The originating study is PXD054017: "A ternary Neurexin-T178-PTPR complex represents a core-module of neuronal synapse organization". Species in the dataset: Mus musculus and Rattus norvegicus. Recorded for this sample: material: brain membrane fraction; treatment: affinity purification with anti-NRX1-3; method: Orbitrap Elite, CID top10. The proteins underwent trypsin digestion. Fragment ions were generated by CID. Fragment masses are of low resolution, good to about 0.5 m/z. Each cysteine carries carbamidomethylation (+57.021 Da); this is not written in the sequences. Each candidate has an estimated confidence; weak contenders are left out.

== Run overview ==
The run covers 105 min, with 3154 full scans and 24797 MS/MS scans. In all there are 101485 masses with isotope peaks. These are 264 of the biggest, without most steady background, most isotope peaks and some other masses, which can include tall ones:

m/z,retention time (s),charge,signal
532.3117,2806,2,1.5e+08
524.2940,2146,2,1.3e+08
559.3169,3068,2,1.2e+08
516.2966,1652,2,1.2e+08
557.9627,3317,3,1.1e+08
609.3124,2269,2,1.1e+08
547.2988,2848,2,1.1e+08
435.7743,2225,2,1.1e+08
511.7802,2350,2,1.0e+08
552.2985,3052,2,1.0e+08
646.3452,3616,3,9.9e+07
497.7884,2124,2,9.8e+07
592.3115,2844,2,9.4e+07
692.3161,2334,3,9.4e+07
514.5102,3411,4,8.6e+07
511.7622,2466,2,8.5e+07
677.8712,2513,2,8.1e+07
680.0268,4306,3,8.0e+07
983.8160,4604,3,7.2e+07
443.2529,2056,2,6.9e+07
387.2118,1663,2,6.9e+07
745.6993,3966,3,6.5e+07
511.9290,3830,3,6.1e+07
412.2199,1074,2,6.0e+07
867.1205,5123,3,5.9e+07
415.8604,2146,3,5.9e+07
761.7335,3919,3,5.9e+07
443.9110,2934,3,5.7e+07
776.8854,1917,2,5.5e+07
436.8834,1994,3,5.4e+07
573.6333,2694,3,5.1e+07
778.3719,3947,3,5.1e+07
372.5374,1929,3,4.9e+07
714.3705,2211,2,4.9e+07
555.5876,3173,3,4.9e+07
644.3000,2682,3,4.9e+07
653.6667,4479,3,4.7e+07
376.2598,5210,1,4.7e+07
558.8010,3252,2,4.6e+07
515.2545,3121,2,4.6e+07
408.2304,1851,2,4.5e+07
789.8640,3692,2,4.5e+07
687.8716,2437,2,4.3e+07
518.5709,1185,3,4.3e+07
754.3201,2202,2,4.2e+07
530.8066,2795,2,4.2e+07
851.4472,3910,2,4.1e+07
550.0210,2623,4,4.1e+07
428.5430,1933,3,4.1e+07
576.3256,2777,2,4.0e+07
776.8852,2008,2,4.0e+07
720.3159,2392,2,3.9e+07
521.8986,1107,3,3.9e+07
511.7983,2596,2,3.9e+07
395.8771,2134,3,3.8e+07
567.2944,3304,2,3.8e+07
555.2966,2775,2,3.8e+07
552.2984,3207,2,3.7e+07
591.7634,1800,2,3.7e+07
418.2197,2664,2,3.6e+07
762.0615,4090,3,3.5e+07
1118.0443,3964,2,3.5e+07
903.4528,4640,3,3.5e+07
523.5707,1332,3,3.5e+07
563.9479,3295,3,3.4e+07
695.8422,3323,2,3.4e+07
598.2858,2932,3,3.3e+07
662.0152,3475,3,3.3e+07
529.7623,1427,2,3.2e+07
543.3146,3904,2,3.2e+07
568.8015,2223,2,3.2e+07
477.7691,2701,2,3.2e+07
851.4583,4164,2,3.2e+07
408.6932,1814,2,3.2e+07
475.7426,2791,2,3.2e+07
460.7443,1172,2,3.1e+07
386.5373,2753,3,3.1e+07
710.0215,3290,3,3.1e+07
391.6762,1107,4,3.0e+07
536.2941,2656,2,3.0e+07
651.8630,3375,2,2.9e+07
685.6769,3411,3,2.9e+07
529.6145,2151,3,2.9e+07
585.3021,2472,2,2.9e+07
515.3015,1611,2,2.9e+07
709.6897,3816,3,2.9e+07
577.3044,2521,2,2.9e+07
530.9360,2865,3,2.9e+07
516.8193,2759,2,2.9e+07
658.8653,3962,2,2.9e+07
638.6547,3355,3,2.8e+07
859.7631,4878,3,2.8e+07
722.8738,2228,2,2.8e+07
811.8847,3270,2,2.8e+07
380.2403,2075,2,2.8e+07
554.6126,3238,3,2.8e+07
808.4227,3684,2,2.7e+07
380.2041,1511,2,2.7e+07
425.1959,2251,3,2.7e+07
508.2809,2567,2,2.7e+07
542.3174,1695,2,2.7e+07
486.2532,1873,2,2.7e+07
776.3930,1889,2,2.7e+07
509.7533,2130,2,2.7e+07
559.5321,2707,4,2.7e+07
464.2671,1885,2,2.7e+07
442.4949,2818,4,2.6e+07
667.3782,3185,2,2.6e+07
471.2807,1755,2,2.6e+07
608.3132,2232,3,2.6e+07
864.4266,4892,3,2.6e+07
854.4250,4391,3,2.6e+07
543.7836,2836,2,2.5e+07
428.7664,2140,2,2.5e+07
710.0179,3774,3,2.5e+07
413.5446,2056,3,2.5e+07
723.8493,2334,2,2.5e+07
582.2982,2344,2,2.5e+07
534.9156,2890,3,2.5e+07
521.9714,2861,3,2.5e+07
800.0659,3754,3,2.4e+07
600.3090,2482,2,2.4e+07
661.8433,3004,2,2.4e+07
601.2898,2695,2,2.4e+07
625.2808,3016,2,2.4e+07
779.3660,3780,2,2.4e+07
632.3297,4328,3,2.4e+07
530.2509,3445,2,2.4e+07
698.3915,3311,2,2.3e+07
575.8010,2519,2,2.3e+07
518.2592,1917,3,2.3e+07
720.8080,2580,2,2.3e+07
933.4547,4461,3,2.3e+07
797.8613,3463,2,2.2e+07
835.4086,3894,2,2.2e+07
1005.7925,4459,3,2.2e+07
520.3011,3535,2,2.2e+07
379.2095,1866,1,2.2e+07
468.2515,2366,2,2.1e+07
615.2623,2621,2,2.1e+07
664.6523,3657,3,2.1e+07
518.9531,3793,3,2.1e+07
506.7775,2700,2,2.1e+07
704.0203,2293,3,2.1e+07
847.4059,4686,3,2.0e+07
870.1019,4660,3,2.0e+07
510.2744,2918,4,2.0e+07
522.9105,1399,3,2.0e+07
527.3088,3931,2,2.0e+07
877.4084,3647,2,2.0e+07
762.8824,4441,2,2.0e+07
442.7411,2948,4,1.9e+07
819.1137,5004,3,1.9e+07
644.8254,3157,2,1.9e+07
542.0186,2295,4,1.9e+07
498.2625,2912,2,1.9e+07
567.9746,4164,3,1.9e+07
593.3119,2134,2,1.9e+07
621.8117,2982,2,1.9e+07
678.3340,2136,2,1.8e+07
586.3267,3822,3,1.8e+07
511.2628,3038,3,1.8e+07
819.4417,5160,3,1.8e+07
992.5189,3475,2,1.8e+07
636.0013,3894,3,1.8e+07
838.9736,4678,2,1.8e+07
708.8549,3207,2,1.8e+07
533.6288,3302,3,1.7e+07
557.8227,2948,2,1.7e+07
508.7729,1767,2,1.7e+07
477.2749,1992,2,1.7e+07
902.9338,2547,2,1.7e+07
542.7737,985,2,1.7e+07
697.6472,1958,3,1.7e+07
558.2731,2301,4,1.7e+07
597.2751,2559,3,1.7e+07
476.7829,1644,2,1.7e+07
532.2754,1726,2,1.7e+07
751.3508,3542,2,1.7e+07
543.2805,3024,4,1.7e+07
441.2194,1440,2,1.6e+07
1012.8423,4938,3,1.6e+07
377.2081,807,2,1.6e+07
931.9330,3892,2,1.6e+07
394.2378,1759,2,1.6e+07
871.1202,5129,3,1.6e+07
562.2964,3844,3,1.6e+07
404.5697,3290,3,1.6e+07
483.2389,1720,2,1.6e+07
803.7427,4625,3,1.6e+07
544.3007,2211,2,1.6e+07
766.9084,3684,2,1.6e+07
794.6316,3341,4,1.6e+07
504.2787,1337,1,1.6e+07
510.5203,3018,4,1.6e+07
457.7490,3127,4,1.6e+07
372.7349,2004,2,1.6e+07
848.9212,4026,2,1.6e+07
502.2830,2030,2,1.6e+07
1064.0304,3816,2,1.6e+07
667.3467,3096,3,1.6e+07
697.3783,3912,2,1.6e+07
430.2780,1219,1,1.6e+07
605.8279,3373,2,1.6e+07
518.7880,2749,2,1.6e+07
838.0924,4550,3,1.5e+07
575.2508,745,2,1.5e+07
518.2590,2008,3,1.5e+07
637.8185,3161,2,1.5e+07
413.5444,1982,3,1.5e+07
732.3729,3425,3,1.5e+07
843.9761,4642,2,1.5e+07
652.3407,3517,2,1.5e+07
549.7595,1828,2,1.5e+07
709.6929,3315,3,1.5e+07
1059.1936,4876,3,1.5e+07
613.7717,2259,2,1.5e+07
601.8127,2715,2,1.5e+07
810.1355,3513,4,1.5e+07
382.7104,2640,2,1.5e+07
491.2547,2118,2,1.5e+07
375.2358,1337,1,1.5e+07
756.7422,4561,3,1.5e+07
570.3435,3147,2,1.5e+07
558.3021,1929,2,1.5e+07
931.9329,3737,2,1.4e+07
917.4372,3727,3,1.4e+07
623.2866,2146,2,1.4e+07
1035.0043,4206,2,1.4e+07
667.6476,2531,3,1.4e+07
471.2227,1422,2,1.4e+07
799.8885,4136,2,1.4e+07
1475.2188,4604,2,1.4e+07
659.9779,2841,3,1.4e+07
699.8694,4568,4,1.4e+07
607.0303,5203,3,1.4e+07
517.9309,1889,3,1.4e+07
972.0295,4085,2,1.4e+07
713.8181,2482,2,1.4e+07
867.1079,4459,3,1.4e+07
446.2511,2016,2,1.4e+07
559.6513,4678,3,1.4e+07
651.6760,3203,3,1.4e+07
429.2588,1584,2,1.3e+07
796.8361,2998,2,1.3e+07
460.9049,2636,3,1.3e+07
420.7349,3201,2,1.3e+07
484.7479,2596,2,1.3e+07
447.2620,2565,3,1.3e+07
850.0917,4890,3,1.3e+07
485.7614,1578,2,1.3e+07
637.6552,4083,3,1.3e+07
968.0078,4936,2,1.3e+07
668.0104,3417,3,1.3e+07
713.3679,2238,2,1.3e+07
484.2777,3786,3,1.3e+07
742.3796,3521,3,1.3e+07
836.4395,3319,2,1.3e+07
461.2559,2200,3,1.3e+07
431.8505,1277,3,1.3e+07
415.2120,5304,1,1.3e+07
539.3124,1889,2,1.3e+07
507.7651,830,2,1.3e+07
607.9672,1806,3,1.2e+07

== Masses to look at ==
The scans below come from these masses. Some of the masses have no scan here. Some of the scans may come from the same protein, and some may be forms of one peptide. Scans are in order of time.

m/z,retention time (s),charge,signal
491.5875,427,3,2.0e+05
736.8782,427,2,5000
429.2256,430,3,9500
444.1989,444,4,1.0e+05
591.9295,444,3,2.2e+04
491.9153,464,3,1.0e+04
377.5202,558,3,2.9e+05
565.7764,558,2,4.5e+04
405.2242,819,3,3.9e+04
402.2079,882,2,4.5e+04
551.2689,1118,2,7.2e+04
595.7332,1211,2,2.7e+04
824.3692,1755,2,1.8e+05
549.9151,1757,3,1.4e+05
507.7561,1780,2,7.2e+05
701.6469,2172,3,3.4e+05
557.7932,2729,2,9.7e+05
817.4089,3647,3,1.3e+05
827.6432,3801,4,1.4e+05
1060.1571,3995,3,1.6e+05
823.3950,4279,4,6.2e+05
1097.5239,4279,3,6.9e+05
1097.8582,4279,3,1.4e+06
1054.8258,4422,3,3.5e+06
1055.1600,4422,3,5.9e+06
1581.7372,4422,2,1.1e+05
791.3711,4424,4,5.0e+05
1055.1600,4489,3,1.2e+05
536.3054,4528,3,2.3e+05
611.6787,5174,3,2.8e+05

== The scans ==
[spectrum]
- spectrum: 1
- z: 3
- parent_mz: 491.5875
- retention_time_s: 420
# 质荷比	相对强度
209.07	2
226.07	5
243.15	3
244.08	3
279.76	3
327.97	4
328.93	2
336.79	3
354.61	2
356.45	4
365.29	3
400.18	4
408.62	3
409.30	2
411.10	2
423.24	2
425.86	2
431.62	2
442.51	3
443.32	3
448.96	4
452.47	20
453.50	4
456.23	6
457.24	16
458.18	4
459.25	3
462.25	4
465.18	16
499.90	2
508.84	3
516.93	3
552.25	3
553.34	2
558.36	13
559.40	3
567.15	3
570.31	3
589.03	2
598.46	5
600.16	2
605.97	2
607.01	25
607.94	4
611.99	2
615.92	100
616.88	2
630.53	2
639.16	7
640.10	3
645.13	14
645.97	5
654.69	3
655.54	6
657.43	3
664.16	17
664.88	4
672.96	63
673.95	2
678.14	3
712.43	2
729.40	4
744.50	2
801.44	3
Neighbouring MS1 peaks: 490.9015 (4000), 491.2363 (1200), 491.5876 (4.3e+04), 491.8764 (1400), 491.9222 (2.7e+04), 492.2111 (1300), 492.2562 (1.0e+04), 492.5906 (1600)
Annotation:
615.92 → y12^2
672.96 → y13^2
607.01 → y12-18^2 or b12-17^2
452.47 → y9^2
664.16 → b13^2 or y13-18^2
457.24 → y4
558.36 → y5
729.40 → y7
570.31 → b5
243.15 → b2
559.40 → y5 isotope
801.44 → b8
657.43 → b6
Top hit: KNPTESSGNTGRPK [0.99]

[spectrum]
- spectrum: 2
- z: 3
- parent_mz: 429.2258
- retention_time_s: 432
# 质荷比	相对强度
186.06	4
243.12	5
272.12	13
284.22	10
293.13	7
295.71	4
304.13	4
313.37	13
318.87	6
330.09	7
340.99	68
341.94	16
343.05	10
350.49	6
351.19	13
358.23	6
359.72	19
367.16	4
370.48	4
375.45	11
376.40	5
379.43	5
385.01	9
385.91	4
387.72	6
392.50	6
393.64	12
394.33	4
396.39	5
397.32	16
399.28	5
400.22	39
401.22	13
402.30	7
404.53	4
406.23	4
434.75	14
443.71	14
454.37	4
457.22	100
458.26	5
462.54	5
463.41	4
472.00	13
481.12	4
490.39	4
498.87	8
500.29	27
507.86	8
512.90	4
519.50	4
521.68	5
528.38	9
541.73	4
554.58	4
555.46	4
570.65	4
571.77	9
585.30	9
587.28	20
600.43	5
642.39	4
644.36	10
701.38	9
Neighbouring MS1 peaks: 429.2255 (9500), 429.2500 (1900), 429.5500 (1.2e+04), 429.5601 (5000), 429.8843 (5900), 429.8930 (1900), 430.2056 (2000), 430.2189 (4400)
Annotation:
457.22 → y5
400.22 → y4
500.29 → b6 or y12^2
587.28 → b7
443.71 → b11^2
434.75 → b11-18^2
272.12 → y2
351.19 → b9^2
401.22 → y4 isotope
393.64 → y9^2
644.36 → b8
701.38 → b9
585.30 → y6
498.87 → b13-18^2
358.23 → b4
458.26 → y5 isotope
642.39 → y7
Top hit: TKGAAASGGQGGAPR [0.99]

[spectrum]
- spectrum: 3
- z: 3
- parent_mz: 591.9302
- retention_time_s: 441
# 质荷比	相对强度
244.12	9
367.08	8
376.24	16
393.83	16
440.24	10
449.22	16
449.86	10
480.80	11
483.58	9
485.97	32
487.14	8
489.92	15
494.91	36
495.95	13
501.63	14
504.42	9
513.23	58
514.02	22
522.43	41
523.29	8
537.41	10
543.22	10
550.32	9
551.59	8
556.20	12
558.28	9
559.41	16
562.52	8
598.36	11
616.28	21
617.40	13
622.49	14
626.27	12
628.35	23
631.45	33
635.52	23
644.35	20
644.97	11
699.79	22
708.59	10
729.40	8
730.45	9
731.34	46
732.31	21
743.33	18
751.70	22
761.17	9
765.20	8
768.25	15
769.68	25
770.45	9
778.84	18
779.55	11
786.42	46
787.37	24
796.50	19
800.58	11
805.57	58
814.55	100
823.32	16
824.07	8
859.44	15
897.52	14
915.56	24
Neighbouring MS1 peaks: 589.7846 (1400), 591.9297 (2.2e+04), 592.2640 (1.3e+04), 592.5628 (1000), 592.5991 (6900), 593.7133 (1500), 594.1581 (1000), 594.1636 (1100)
Annotation:
814.55 → b15^2
513.23 → y5
805.57 → b15-18^2
786.42 → y8
731.34 → b6
522.43 → y10^2
494.91 → b8^2
631.45 → b11^2
485.97 → b8-18^2
787.37 → y8 isotope
628.35 → y6
699.79 → b12^2
616.28 → b5
732.31 → b6 isotope
644.35 → y12^2
778.84 → b14^2
743.33 → b13^2
393.83 → y8^2
376.24 → y4
859.44 → b7
708.59 → y13^2
244.12 → a2 or b4^2
729.40 → y7
Top hit: [Gln->pyro-Glu]-QCSKEDKEGTDHSAAK [0.99]

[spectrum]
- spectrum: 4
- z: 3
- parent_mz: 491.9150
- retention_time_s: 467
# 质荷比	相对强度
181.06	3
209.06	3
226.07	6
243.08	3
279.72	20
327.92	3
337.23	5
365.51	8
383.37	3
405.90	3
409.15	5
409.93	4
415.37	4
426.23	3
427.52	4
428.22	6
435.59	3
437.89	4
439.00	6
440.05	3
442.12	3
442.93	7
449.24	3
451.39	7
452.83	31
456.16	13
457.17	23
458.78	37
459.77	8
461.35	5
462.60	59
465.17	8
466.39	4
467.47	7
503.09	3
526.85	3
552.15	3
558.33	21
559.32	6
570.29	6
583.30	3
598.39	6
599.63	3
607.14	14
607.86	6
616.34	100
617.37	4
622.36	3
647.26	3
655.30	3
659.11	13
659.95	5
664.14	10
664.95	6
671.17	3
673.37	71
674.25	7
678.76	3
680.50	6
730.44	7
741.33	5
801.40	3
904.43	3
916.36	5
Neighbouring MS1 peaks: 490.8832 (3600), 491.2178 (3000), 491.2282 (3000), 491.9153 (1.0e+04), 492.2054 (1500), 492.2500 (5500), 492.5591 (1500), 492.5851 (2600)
Relative to scan 1, the neutral mass is about 0.98 Da heavier. Recurring here: scan 1's b2, b5, b8, y4, y5 and y9^2.
Annotation:
673.37 → y6
458.78 → b9^2
452.83 → y9^2
457.17 → y4
558.33 → y5
279.72 → y5^2
664.14 → b13^2 or y13-18^2
365.51 → y7^2
674.25 → y6 isotope
730.44 → y7
559.32 → y5 isotope
570.29 → b5
916.36 → b9
243.08 → b2
801.40 → b8
904.43 → y9
Top hit: KNPTESSGN[Deamidated]TGRPK [0.98]

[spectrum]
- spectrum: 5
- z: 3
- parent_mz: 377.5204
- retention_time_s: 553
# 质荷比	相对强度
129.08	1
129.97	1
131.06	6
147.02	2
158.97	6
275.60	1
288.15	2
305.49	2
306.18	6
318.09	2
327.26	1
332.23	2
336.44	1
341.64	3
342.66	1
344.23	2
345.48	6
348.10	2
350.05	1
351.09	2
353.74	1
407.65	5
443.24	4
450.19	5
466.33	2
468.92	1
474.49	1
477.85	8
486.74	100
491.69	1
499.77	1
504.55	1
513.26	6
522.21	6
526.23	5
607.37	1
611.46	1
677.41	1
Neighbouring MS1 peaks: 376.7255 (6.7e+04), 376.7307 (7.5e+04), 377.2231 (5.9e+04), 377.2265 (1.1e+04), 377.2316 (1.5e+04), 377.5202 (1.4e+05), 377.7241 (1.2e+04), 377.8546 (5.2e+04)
Annotation:
486.74 → y9^2
477.85 → y9-18^2
158.97 → b2
513.26 → y10-18^2
131.06 → a2
522.21 → y10^2
407.65 → y7^2
450.19 → y4
443.24 → y8^2
332.23 → b7-18^2
Top hit: SASAHNLSSEK [0.99]

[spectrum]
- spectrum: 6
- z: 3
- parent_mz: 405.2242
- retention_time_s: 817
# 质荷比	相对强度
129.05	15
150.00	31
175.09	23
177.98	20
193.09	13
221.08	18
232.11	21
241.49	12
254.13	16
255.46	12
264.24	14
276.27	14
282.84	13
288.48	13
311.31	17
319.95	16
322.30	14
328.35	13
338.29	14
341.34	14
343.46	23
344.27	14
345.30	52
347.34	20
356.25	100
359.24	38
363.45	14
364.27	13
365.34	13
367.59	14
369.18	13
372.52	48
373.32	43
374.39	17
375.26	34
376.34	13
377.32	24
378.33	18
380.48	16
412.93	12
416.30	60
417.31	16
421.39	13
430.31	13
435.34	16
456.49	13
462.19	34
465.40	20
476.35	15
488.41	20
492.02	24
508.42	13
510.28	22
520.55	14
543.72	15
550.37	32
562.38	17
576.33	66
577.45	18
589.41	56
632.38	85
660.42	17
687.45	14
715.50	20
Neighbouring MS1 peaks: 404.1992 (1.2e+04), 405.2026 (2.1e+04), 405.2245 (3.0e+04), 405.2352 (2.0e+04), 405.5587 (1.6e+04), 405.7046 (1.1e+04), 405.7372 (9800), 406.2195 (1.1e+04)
Annotation:
576.33 → y5
416.30 → y4
345.30 → y3
492.02 → b9^2
175.09 → y1
510.28 → b5
232.11 → y2
465.40 → y9^2
577.45 → y5 isotope
435.34 → b8^2
319.95 → b6^2
417.31 → y4 isotope
Top hit: RKPGAQCALGR [0.99]

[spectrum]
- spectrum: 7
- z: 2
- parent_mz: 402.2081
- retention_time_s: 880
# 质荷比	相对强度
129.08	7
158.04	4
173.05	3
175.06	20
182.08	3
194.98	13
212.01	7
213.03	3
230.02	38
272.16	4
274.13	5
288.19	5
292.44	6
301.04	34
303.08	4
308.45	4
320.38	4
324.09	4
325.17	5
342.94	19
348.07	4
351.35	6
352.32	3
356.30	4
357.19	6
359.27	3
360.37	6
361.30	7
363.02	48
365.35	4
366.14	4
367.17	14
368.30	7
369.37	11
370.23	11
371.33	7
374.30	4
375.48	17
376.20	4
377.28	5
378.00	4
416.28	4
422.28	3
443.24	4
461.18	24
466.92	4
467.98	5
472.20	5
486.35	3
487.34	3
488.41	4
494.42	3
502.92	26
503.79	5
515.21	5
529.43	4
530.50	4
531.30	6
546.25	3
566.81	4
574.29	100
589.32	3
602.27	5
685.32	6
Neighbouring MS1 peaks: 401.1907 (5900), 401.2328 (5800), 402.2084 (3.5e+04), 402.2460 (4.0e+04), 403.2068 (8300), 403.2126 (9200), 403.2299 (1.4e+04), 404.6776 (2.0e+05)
Annotation:
574.29 → y5
230.02 → b2
301.04 → y3
502.92 → b4
461.18 → y4
342.94 → b3
212.01 → b2-18
325.17 → b3-18
503.79 → b4 isotope
Top hit: TQLCPGK [0.98]

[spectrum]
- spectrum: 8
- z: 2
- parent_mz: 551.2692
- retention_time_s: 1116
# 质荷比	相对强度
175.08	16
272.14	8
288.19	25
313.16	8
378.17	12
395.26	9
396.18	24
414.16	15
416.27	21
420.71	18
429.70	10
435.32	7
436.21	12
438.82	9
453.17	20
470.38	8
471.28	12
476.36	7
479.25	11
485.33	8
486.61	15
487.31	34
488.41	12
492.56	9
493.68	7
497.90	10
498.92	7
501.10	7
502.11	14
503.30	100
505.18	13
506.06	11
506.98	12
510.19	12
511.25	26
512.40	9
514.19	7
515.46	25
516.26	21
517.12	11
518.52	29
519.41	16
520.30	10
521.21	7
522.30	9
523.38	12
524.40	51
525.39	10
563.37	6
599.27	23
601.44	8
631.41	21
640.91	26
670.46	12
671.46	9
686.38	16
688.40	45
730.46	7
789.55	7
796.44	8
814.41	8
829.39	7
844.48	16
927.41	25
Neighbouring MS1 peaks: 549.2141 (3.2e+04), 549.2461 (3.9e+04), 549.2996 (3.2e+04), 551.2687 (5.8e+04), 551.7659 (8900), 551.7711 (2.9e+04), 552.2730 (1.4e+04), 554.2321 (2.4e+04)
Annotation:
503.30 → y4
688.40 → y6
288.19 → y2
927.41 → b9
396.18 → b4-18
599.27 → b6
631.41 → y5
416.27 → y3
453.17 → b5-18
686.38 → b7
175.08 → y1
414.16 → b4
471.28 → b5
395.26 → y7^2
438.82 → y8^2
814.41 → b8
485.33 → y4-18
313.16 → b3
796.44 → b8-18
789.55 → y7
Top hit: [Gln->pyro-Glu]-QNSTGQSQIR [0.99]

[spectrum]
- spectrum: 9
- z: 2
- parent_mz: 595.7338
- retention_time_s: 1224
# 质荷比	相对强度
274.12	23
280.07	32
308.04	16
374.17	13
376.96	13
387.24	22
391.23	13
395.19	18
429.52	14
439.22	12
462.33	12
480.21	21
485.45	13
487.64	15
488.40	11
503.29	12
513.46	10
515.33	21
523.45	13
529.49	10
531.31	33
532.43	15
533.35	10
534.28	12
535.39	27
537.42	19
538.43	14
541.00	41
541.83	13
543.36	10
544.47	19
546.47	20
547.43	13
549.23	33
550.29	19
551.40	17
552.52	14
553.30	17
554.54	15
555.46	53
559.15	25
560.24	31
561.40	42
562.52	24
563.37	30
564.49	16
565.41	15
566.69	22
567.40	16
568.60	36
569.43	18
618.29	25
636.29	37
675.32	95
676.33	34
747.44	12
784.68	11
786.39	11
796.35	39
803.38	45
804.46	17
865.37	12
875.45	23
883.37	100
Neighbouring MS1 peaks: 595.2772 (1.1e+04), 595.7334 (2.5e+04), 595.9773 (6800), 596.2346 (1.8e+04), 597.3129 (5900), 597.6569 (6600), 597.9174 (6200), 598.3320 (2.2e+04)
Annotation:
883.37 → y8
796.35 → y7
636.29 → y6
549.23 → y5
280.07 → a2
618.29 → y6-18
395.19 → b3
308.04 → b2
374.17 → y3-17
391.23 → y3
462.33 → y4
865.37 → y8-18
Top hit: CFSCSSASER [0.99]

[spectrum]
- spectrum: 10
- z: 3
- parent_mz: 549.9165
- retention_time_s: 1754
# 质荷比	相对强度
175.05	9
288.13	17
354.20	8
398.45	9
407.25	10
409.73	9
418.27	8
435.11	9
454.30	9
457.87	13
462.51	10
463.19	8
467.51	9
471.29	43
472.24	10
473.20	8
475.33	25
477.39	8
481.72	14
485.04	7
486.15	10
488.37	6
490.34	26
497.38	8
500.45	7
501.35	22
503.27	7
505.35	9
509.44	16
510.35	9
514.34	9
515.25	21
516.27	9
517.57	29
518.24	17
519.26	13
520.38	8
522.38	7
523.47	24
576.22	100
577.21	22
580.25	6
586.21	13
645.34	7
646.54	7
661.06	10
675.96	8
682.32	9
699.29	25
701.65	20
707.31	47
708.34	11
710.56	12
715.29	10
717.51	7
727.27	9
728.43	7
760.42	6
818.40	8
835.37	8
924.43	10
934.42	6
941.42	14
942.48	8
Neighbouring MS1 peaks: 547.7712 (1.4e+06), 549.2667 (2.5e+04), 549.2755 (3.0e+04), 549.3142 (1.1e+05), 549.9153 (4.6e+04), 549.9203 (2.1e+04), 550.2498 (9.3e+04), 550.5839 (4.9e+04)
Annotation:
576.22 → y5
707.31 → y6
471.29 → b8^2
699.29 → b6
475.33 → y8^2
577.21 → y5 isotope
941.42 → b8
519.26 → y4
586.21 → b5
710.56 → y12^2
708.34 → y6 isotope
407.25 → b7^2
682.32 → b6-17
835.37 → y7
942.48 → b8 isotope
418.27 → y7^2
354.20 → y6^2
818.40 → y7-17
Top hit: VENENLNQMGDQEK [0.99]

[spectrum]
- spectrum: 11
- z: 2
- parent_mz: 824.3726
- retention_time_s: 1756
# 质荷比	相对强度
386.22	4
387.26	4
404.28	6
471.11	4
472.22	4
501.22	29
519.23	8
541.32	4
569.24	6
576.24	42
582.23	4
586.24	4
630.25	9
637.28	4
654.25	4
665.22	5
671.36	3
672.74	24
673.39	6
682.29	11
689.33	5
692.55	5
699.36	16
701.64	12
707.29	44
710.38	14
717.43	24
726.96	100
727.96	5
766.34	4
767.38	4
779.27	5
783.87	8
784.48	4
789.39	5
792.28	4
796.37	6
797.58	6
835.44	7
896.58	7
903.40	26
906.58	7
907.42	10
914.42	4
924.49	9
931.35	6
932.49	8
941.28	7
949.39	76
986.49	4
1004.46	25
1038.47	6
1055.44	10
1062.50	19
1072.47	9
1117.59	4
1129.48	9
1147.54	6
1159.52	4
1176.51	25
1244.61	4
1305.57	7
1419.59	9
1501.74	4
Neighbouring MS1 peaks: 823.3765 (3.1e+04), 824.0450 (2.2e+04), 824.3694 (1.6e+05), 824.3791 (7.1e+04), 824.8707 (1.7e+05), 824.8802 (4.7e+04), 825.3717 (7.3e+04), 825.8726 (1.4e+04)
Same neutral mass as scan 10, in a different charge state and at about the same time. Shared peaks include scan 10's b5, b6, b8, y4, y5, y6, y7 and y12^2.
Annotation:
949.39 → y8
707.29 → y6
576.24 → y5
501.22 → y4-18
1176.51 → y10
1062.50 → y9
699.36 → b6
710.38 → y12^2
682.29 → b6-17
1055.44 → b9-17
1072.47 → b9
924.49 → b8-17
1419.59 → y12
1129.48 → b10
519.23 → y4
835.44 → y7
941.28 → b8
1305.57 → y11
931.35 → y8-18
796.37 → b7-17
569.24 → b5-17
404.28 → y3
689.33 → y6-18
472.22 → b4
1501.74 → b13
386.22 → y3-18
586.24 → b5
1244.61 → b11
1159.52 → y10-17
671.36 → a6
Top hit: VENENLNQMGDQEK [0.99]

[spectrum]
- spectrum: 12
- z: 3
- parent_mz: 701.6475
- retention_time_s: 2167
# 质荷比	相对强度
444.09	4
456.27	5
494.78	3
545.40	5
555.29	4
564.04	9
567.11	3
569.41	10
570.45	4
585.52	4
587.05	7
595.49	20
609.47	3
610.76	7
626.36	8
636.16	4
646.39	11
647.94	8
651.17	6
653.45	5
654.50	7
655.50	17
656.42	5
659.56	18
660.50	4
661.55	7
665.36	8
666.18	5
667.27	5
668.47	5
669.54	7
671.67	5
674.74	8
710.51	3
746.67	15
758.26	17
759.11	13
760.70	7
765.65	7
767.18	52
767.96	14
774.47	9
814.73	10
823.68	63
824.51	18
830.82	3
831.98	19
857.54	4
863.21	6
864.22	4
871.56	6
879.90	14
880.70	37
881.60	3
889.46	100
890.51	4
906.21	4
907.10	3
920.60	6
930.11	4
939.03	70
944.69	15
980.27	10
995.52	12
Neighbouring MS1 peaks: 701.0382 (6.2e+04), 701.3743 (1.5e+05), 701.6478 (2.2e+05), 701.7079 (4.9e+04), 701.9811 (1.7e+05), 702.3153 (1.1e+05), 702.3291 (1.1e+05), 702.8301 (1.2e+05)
Annotation: nothing assigned
Top hit: unassigned

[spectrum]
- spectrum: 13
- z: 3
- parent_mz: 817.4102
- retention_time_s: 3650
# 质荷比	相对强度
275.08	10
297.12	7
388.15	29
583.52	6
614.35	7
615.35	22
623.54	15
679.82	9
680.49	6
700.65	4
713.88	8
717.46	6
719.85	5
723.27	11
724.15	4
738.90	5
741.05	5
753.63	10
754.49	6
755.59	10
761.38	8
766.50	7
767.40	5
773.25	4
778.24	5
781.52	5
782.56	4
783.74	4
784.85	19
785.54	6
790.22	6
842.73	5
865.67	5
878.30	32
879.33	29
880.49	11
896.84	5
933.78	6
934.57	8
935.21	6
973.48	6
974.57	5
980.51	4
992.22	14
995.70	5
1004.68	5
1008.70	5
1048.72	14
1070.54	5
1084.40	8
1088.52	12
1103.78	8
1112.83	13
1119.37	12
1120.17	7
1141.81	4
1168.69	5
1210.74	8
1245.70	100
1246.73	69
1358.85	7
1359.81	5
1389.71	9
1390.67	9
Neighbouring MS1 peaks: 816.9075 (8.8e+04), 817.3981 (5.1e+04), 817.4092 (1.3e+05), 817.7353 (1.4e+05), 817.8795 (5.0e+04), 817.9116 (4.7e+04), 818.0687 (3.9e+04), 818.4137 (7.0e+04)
Annotation:
878.30 → y16^2
623.54 → y17^3
1048.72 → y19^2
992.22 → y18^2
1112.83 → y20^2
1088.52 → b20^2
275.08 → y2
1210.74 → y11
934.57 → y17^2
766.50 → y7
995.70 → y9
Top hit: PEQLDLAENMVSQNDGSFISKK [0.90]

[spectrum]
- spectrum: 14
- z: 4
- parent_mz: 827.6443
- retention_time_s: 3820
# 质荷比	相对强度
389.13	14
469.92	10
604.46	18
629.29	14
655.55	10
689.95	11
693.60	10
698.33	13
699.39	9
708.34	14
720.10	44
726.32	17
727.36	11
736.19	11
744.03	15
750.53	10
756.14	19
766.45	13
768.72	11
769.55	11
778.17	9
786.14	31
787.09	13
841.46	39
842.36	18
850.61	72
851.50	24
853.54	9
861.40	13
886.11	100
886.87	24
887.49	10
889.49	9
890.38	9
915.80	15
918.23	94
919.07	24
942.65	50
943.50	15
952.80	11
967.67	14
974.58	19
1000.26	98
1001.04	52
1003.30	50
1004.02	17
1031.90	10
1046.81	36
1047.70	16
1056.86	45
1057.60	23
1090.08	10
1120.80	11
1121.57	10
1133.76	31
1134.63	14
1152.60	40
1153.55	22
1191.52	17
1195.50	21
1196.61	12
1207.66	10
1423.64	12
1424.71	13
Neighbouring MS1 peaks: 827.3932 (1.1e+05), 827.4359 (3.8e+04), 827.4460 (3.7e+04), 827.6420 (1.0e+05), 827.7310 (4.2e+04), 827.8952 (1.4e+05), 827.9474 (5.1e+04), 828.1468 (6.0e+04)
Annotation:
886.11 → y16^2
1000.26 → y18^2
850.61 → y15^2
942.65 → y17^2
1056.86 → y19^2
841.46 → b7
786.14 → y14^2
1195.50 → b10
842.36 → b7 isotope
604.46 → y5-18
726.32 → b6
708.34 → b6-18
1424.71 → b12 isotope
766.45 → y7
861.40 → y23^3
1423.64 → b12
1196.61 → b10 isotope
1120.80 → y20^2
655.55 → y12^2
Top hit: TLGYQYDPEQLDLAENM[Oxidation]VSQNDGSFISKK with an M+1 precursor [0.85]

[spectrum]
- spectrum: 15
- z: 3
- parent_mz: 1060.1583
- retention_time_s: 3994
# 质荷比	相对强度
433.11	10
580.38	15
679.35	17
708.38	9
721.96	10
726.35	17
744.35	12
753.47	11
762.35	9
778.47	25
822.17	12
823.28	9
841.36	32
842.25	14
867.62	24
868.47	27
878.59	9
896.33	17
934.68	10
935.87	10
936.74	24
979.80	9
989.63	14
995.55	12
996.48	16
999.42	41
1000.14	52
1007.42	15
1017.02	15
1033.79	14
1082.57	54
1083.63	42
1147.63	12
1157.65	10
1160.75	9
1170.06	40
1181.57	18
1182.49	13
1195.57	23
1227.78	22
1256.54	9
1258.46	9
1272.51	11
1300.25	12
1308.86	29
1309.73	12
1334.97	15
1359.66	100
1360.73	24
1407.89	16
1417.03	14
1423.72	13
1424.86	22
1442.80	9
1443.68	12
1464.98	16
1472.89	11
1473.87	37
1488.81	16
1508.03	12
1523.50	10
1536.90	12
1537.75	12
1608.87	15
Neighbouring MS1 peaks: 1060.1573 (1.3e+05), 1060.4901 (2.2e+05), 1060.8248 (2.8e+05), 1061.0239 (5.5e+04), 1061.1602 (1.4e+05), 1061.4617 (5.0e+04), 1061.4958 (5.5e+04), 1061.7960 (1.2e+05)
Annotation:
1082.57 → y10
1083.63 → y10 isotope
999.42 → b17^2
841.36 → b7
1308.86 → y23^2
867.62 → y8
1195.57 → b10
1181.57 → y11
726.35 → b6
1407.89 → b25-18^2
1417.03 → b25^2
842.25 → b7 isotope
1182.49 → y11 isotope
1423.72 → b12
995.55 → y9
822.17 → y15^2
1537.75 → b13 isotope
1147.63 → b20-18^2
1536.90 → b13
753.47 → y7
721.96 → y13^2
708.38 → b6-18
1442.80 → y13
878.59 → y16^2
Top hit: TLGYQYDPEQLDLAENM[Oxidation]VSQNDGSFISK [0.90]

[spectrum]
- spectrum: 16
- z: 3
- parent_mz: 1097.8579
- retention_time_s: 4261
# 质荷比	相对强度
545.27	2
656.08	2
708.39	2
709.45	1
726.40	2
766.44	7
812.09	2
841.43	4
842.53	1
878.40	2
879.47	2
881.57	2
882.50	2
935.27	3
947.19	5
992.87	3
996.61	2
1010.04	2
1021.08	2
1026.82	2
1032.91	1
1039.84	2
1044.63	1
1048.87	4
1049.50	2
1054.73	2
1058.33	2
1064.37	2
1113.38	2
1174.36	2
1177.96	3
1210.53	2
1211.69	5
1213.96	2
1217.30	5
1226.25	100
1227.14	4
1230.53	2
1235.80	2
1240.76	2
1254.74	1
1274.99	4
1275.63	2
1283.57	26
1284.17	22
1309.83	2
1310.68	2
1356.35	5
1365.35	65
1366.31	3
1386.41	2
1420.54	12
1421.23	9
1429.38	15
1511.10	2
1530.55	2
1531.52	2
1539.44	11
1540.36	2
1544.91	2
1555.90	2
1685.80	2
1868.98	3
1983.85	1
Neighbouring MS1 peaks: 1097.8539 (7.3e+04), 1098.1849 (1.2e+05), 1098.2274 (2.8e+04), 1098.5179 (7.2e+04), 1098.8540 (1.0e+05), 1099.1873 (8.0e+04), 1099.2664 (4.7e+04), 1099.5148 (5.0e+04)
Relative to scan 15, this peptide measures about 113.10 Da heavier. Recurring here: scan 15's b7. Moved by the same mass, divided by the ion's charge: that scan's y16^2 to 935.27 (y17^2 here), y23^2 to 1365.35 (y24^2 here).
Annotation:
1226.25 → y22^2
1365.35 → y24^2
1429.38 → y25^2
1420.54 → y25-18^2
1539.44 → y27^2
766.44 → y7
1211.69 → y11
1356.35 → y24-18^2
1217.30 → y22-18^2
841.43 → b7
935.27 → y17^2
992.87 → y18^2
1177.96 → y21^2
1868.98 → y17
1026.82 → y27^3
1511.10 → y26^2
1064.37 → y28^3
545.27 → b5-18
1310.68 → y12
881.57 → y8
996.61 → y9
842.53 → b7 isotope
Top hit: TLGYQYDPEQLDLAENMVSQN[Deamidated]DGSFISKK [0.80] / TLGYQYDPEQLDLAENMVSQ[Deamidated]NDGSFISKK [0.05]

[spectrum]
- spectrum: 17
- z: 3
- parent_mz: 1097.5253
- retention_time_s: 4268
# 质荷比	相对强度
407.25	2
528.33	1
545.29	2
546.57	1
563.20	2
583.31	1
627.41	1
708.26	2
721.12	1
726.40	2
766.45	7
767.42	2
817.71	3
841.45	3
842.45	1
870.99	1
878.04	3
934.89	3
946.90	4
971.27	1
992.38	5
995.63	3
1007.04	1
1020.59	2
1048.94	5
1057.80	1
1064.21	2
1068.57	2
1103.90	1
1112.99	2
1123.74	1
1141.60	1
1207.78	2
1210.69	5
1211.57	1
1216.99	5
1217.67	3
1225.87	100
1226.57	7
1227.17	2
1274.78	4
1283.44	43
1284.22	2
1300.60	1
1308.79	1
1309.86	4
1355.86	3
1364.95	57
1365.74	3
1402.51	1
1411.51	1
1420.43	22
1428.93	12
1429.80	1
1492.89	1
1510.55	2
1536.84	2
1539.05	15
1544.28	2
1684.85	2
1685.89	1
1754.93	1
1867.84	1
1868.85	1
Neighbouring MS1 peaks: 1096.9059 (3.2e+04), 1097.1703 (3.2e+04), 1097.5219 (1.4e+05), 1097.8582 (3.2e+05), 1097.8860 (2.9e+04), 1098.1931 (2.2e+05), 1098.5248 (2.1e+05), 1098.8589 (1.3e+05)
Relative to scan 13, this peptide measures about 840.35 Da heavier. The peaks in common include that scan's y7, y9, y11, y16^2, y18^2 and y19^2.
Annotation:
1225.87 → y22^2
1364.95 → y24^2
1283.44 → y23^2
1420.43 → y25-17^2
1539.05 → y27^2
1428.93 → y25^2
766.45 → y7
992.38 → y18^2
1210.69 → y11
1048.94 → y19^2
1309.86 → y12
817.71 → y22^3
1355.86 → y24-18^2
995.63 → y9
841.45 → b7
878.04 → y16^2
1064.21 → y28^3
1510.55 → y26^2
767.42 → y7 isotope
1754.93 → y16
1211.57 → y11 isotope
842.45 → b7 isotope
Top hit: TLGYQYDPEQLDLAENMVSQNDGSFISKK [0.99]

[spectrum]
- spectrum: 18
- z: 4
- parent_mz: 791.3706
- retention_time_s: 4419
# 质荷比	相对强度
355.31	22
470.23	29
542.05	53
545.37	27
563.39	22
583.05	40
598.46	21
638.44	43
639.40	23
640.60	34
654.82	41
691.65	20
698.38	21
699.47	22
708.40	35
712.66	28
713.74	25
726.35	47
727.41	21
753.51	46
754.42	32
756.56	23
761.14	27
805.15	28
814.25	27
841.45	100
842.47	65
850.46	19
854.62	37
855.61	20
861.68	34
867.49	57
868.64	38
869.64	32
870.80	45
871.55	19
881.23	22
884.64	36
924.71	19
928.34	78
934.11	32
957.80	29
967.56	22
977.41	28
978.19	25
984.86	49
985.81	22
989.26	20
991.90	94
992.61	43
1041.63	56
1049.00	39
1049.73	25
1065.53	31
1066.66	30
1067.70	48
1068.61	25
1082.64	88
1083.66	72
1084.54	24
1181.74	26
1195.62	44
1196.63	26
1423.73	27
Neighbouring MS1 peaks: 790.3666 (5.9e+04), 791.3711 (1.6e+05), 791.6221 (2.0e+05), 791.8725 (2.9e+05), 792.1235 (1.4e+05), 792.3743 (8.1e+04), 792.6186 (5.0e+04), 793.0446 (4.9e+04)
Relative to scan 15, the neutral mass is about 16.00 Da lighter. The peaks in common include that scan's b6, b7, b10, b12, y7, y8, y10 and y11. Moved by the same mass, divided by the ion's charge: scan 15's b17^2 to 991.90, y15^2 to 814.25, y16^2 to 870.80.
Annotation:
841.45 → b7
991.90 → b17^2
1082.64 → y10
928.34 → y17^2
1083.66 → y10 isotope
842.47 → b7 isotope
867.49 → y8
542.05 → y10^2
984.86 → y18^2
726.35 → b6
753.51 → y7
870.80 → y16^2
1195.62 → b10
638.44 → y6
1049.00 → y19^2
868.64 → y8 isotope
708.40 → b6-18
814.25 → y15^2
545.37 → b5-18
1423.73 → b12
1196.63 → b10 isotope
1181.74 → y11
639.40 → y6 isotope
563.39 → b5
598.46 → b10^2
727.41 → b6 isotope
850.46 → y8-17
Top hit: TLGYQYDPEQLDLAENMVSQNDGSFISK [0.99]

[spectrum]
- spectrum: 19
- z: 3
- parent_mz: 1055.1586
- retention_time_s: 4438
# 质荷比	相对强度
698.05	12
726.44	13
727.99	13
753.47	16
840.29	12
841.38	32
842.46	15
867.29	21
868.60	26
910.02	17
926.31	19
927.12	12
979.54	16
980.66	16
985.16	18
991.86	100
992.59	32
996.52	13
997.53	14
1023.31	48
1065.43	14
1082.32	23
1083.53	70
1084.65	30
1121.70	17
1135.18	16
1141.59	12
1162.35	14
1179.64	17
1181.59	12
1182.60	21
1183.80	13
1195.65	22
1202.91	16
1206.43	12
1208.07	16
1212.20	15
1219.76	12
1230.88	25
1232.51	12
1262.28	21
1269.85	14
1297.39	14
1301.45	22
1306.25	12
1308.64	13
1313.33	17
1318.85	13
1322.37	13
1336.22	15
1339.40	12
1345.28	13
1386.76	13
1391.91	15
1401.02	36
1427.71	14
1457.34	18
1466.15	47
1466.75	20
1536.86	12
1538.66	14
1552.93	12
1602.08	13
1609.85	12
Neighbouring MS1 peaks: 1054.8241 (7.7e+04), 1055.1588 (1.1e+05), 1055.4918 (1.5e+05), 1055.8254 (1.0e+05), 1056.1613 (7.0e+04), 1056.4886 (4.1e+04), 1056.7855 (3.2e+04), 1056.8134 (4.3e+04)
Relative to scan 18, this peptide measures about 1.00 Da heavier. Shared peaks include scan 18's b6, b7, b10, b17^2, y7 and y18^2.
Annotation:
991.86 → b17^2
1083.53 → y10
1466.15 → b26^2
841.38 → b7
868.60 → y8
1195.65 → b10
1301.45 → y23^2
1182.60 → y11
985.16 → y18^2
753.47 → y7
842.46 → b7 isotope
1162.35 → y21^2
1427.71 → y13
1308.64 → b11
996.52 → y9
726.44 → b6
1219.76 → y22^2
1536.86 → b13
Top hit: TLGYQYDPEQLDLAENMVSQN[Deamidated]DGSFISK [0.55] / TLGYQYDPEQLDLAENMVSQ[Deamidated]NDGSFISK [0.30]

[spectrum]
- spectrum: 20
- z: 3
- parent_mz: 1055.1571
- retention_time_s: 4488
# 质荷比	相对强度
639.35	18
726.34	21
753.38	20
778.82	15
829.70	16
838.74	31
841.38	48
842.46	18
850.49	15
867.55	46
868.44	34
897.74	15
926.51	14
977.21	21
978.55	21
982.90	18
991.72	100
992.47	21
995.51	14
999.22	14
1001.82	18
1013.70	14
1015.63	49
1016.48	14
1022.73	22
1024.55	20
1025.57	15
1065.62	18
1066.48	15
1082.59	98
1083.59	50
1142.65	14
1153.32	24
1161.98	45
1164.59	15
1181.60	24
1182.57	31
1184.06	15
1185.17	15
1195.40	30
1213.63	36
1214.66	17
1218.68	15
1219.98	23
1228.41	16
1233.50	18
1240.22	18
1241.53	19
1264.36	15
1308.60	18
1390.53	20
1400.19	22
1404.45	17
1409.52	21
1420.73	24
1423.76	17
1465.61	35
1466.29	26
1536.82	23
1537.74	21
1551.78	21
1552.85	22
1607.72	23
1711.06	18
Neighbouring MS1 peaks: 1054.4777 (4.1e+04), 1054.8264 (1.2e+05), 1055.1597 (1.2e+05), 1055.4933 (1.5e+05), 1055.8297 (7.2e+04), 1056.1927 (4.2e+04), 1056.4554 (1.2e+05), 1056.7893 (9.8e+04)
Against scan 18, this peptide measures about 1.00 Da heavier. The peaks in common include that scan's b7, b10, b12, b17^2, y7, y8, y10 and y11.
Annotation:
991.72 → b17^2
1082.59 → y10
1083.59 → y10 isotope
841.38 → b7
867.55 → y8
1161.98 → y21^2
1465.61 → b26^2
1195.40 → b10
1181.60 → y11
1536.82 → b13
1219.98 → y22^2
1607.72 → b14
1400.19 → b25-18^2
1409.52 → b25^2 or y13-18
1537.74 → b13 isotope
726.34 → b6
978.55 → y9-17
753.38 → y7
842.46 → b7 isotope
1308.60 → b11
1423.76 → b12
850.49 → y8-17
778.82 → y14^2
1164.59 → y11-17
926.51 → b16^2
995.51 → y9
Top hit: TLGYQYDPEQLDLAEN[Deamidated]MVSQNDGSFISK [0.75]

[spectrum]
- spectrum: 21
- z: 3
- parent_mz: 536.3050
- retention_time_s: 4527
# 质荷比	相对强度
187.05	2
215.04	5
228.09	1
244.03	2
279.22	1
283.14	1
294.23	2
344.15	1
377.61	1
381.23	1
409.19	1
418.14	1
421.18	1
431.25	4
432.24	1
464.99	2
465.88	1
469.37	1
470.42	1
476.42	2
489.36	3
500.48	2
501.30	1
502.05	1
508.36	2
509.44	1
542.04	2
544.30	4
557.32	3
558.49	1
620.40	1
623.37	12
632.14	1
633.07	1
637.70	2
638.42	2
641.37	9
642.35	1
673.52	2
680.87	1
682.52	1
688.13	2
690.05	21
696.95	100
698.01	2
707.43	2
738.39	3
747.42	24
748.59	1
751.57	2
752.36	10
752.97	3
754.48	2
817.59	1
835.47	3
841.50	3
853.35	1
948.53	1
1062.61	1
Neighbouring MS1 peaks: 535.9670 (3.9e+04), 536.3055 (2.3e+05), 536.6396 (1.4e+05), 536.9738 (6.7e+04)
Annotation:
696.95 → y11^2
747.42 → y12^2
623.37 → y10^2 or y5-18
641.37 → y5
215.04 → b2
841.50 → y7
835.47 → b7-18
542.04 → y9^2
187.05 → a2
244.03 → y2
642.35 → y5 isotope
Top hit: LTFYIQSLLFHPK [0.99]

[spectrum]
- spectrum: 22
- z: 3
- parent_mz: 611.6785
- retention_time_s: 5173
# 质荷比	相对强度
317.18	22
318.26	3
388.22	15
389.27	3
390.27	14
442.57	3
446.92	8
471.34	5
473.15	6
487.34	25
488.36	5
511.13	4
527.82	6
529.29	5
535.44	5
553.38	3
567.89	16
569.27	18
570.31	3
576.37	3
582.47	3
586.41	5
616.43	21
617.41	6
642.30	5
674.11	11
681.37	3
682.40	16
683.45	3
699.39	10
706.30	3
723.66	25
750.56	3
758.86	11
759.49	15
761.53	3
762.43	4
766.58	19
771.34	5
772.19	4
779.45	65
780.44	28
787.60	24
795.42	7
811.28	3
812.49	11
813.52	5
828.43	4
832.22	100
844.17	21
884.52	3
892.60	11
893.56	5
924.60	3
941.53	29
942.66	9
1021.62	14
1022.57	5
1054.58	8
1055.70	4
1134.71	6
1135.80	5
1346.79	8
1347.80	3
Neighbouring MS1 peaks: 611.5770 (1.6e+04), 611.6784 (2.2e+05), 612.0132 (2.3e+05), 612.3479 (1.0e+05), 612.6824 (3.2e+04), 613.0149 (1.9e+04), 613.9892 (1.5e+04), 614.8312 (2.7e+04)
Annotation:
832.22 → y15^2
779.45 → y7
941.53 → b9
780.44 → y7 isotope
487.34 → y5
723.66 → b13^2
787.60 → b15^2
317.18 → y3
616.43 → y6
844.17 → b16^2
766.58 → y14^2
569.27 → b6-17
682.40 → b7-17
567.89 → y10^2
388.22 → y4
1021.62 → y9
390.27 → y7^2
812.49 → b8
892.60 → y8
674.11 → b12^2
758.86 → b14^2
699.39 → b7
942.66 → b9 isotope
1346.79 → b12
1054.58 → b10
446.92 → y8^2
795.42 → b8-17
1134.71 → y10
473.15 → b5
527.82 → b10^2
617.41 → y6 isotope
488.36 → y5 isotope
893.56 → y8 isotope
1022.57 → y9 isotope
813.52 → b8 isotope
471.34 → b9^2
1135.80 → y10 isotope
586.41 → b6
762.43 → y7-17
1055.70 → b10 isotope
389.27 → y4 isotope
570.31 → b6-17 isotope
683.45 → b7-17 isotope
761.53 → y7-18
1347.80 → b12 isotope
Top hit: GLMGNIIIELYEVAGIK [0.99]

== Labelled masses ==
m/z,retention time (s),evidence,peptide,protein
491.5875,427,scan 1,KNPTESSGNTGRPK,Gpr158
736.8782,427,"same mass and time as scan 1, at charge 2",KNPTESSGNTGRPK,Gpr158
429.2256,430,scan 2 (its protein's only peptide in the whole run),TKGAAASGGQGGAPR,Tub (rests on one peptide)
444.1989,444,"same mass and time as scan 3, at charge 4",[Gln->pyro-Glu]-QCSKEDKEGTDHSAAK,Gpr158
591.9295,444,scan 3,[Gln->pyro-Glu]-QCSKEDKEGTDHSAAK,Gpr158
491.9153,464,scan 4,KNPTESSGN[Deamidated]TGRPK,Gpr158
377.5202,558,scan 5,SASAHNLSSEK,Gpr158
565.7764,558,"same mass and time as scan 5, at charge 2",SASAHNLSSEK,Gpr158
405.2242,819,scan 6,RKPGAQCALGR,Sorcs3
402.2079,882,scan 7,TQLCPGK,Sorcs3
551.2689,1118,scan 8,[Gln->pyro-Glu]-QNSTGQSQIR,Rasal2
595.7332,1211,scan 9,CFSCSSASER,Rasal2
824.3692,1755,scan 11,VENENLNQMGDQEK,Gpr158
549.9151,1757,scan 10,VENENLNQMGDQEK,Gpr158
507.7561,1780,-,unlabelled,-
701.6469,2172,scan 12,unlabelled,-
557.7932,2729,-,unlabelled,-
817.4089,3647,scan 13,PEQLDLAENMVSQNDGSFISKK,Nectin1
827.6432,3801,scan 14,TLGYQYDPEQLDLAENM[Oxidation]VSQNDGSFISKK with an M+1 precursor,Nectin1
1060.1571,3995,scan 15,TLGYQYDPEQLDLAENM[Oxidation]VSQNDGSFISK,Nectin1
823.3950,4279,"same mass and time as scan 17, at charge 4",TLGYQYDPEQLDLAENMVSQNDGSFISKK,Nectin1
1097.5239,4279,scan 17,TLGYQYDPEQLDLAENMVSQNDGSFISKK,Nectin1
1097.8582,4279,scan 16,TLGYQYDPEQLDLAENMVSQN[Deamidated]DGSFISKK (site uncertain),Nectin1
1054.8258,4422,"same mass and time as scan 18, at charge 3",TLGYQYDPEQLDLAENMVSQNDGSFISK,Nectin1
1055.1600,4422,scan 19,TLGYQYDPEQLDLAENMVSQN[Deamidated]DGSFISK (site uncertain),Nectin1
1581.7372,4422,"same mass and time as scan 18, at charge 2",TLGYQYDPEQLDLAENMVSQNDGSFISK,Nectin1
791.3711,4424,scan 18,TLGYQYDPEQLDLAENMVSQNDGSFISK,Nectin1
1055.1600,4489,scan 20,TLGYQYDPEQLDLAEN[Deamidated]MVSQNDGSFISK (uncertain),"Nectin1, if the peptide is right"
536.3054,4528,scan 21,LTFYIQSLLFHPK,Sorcs3
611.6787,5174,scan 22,GLMGNIIIELYEVAGIK,Sorcs3

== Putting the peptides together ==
- Scans 1, 3, 4, 5, 10 and 11: 4 peptides of Metabotropic glycine receptor (Gpr158, Q8C419). These scans cover residues 768-783, 790-803, 879-889 and 1123-1136 of its 1200 residues.
- Scans 6, 7, 21 and 22: 4 peptides of VPS10 domain-containing receptor SorCS3 (Sorcs3, Q8VI51). These scans cover residues 290-302, 480-496, 721-731 and 810-816 of its 1219 residues.
- Scans 8 and 9: 2 peptides of RAS protein activator like 2 (Rasal2, E9PW37). These scans cover residues 284-293 and 1009-1018 of its 1286 residues.
- Scans 13, 14, 15, 16, 17, 18 and 19: 3 peptides of Nectin-1 (Nectin1, Q9JKF6). These scans cover residues 483-511 of its 515 residues. Scan 20 may belong here too.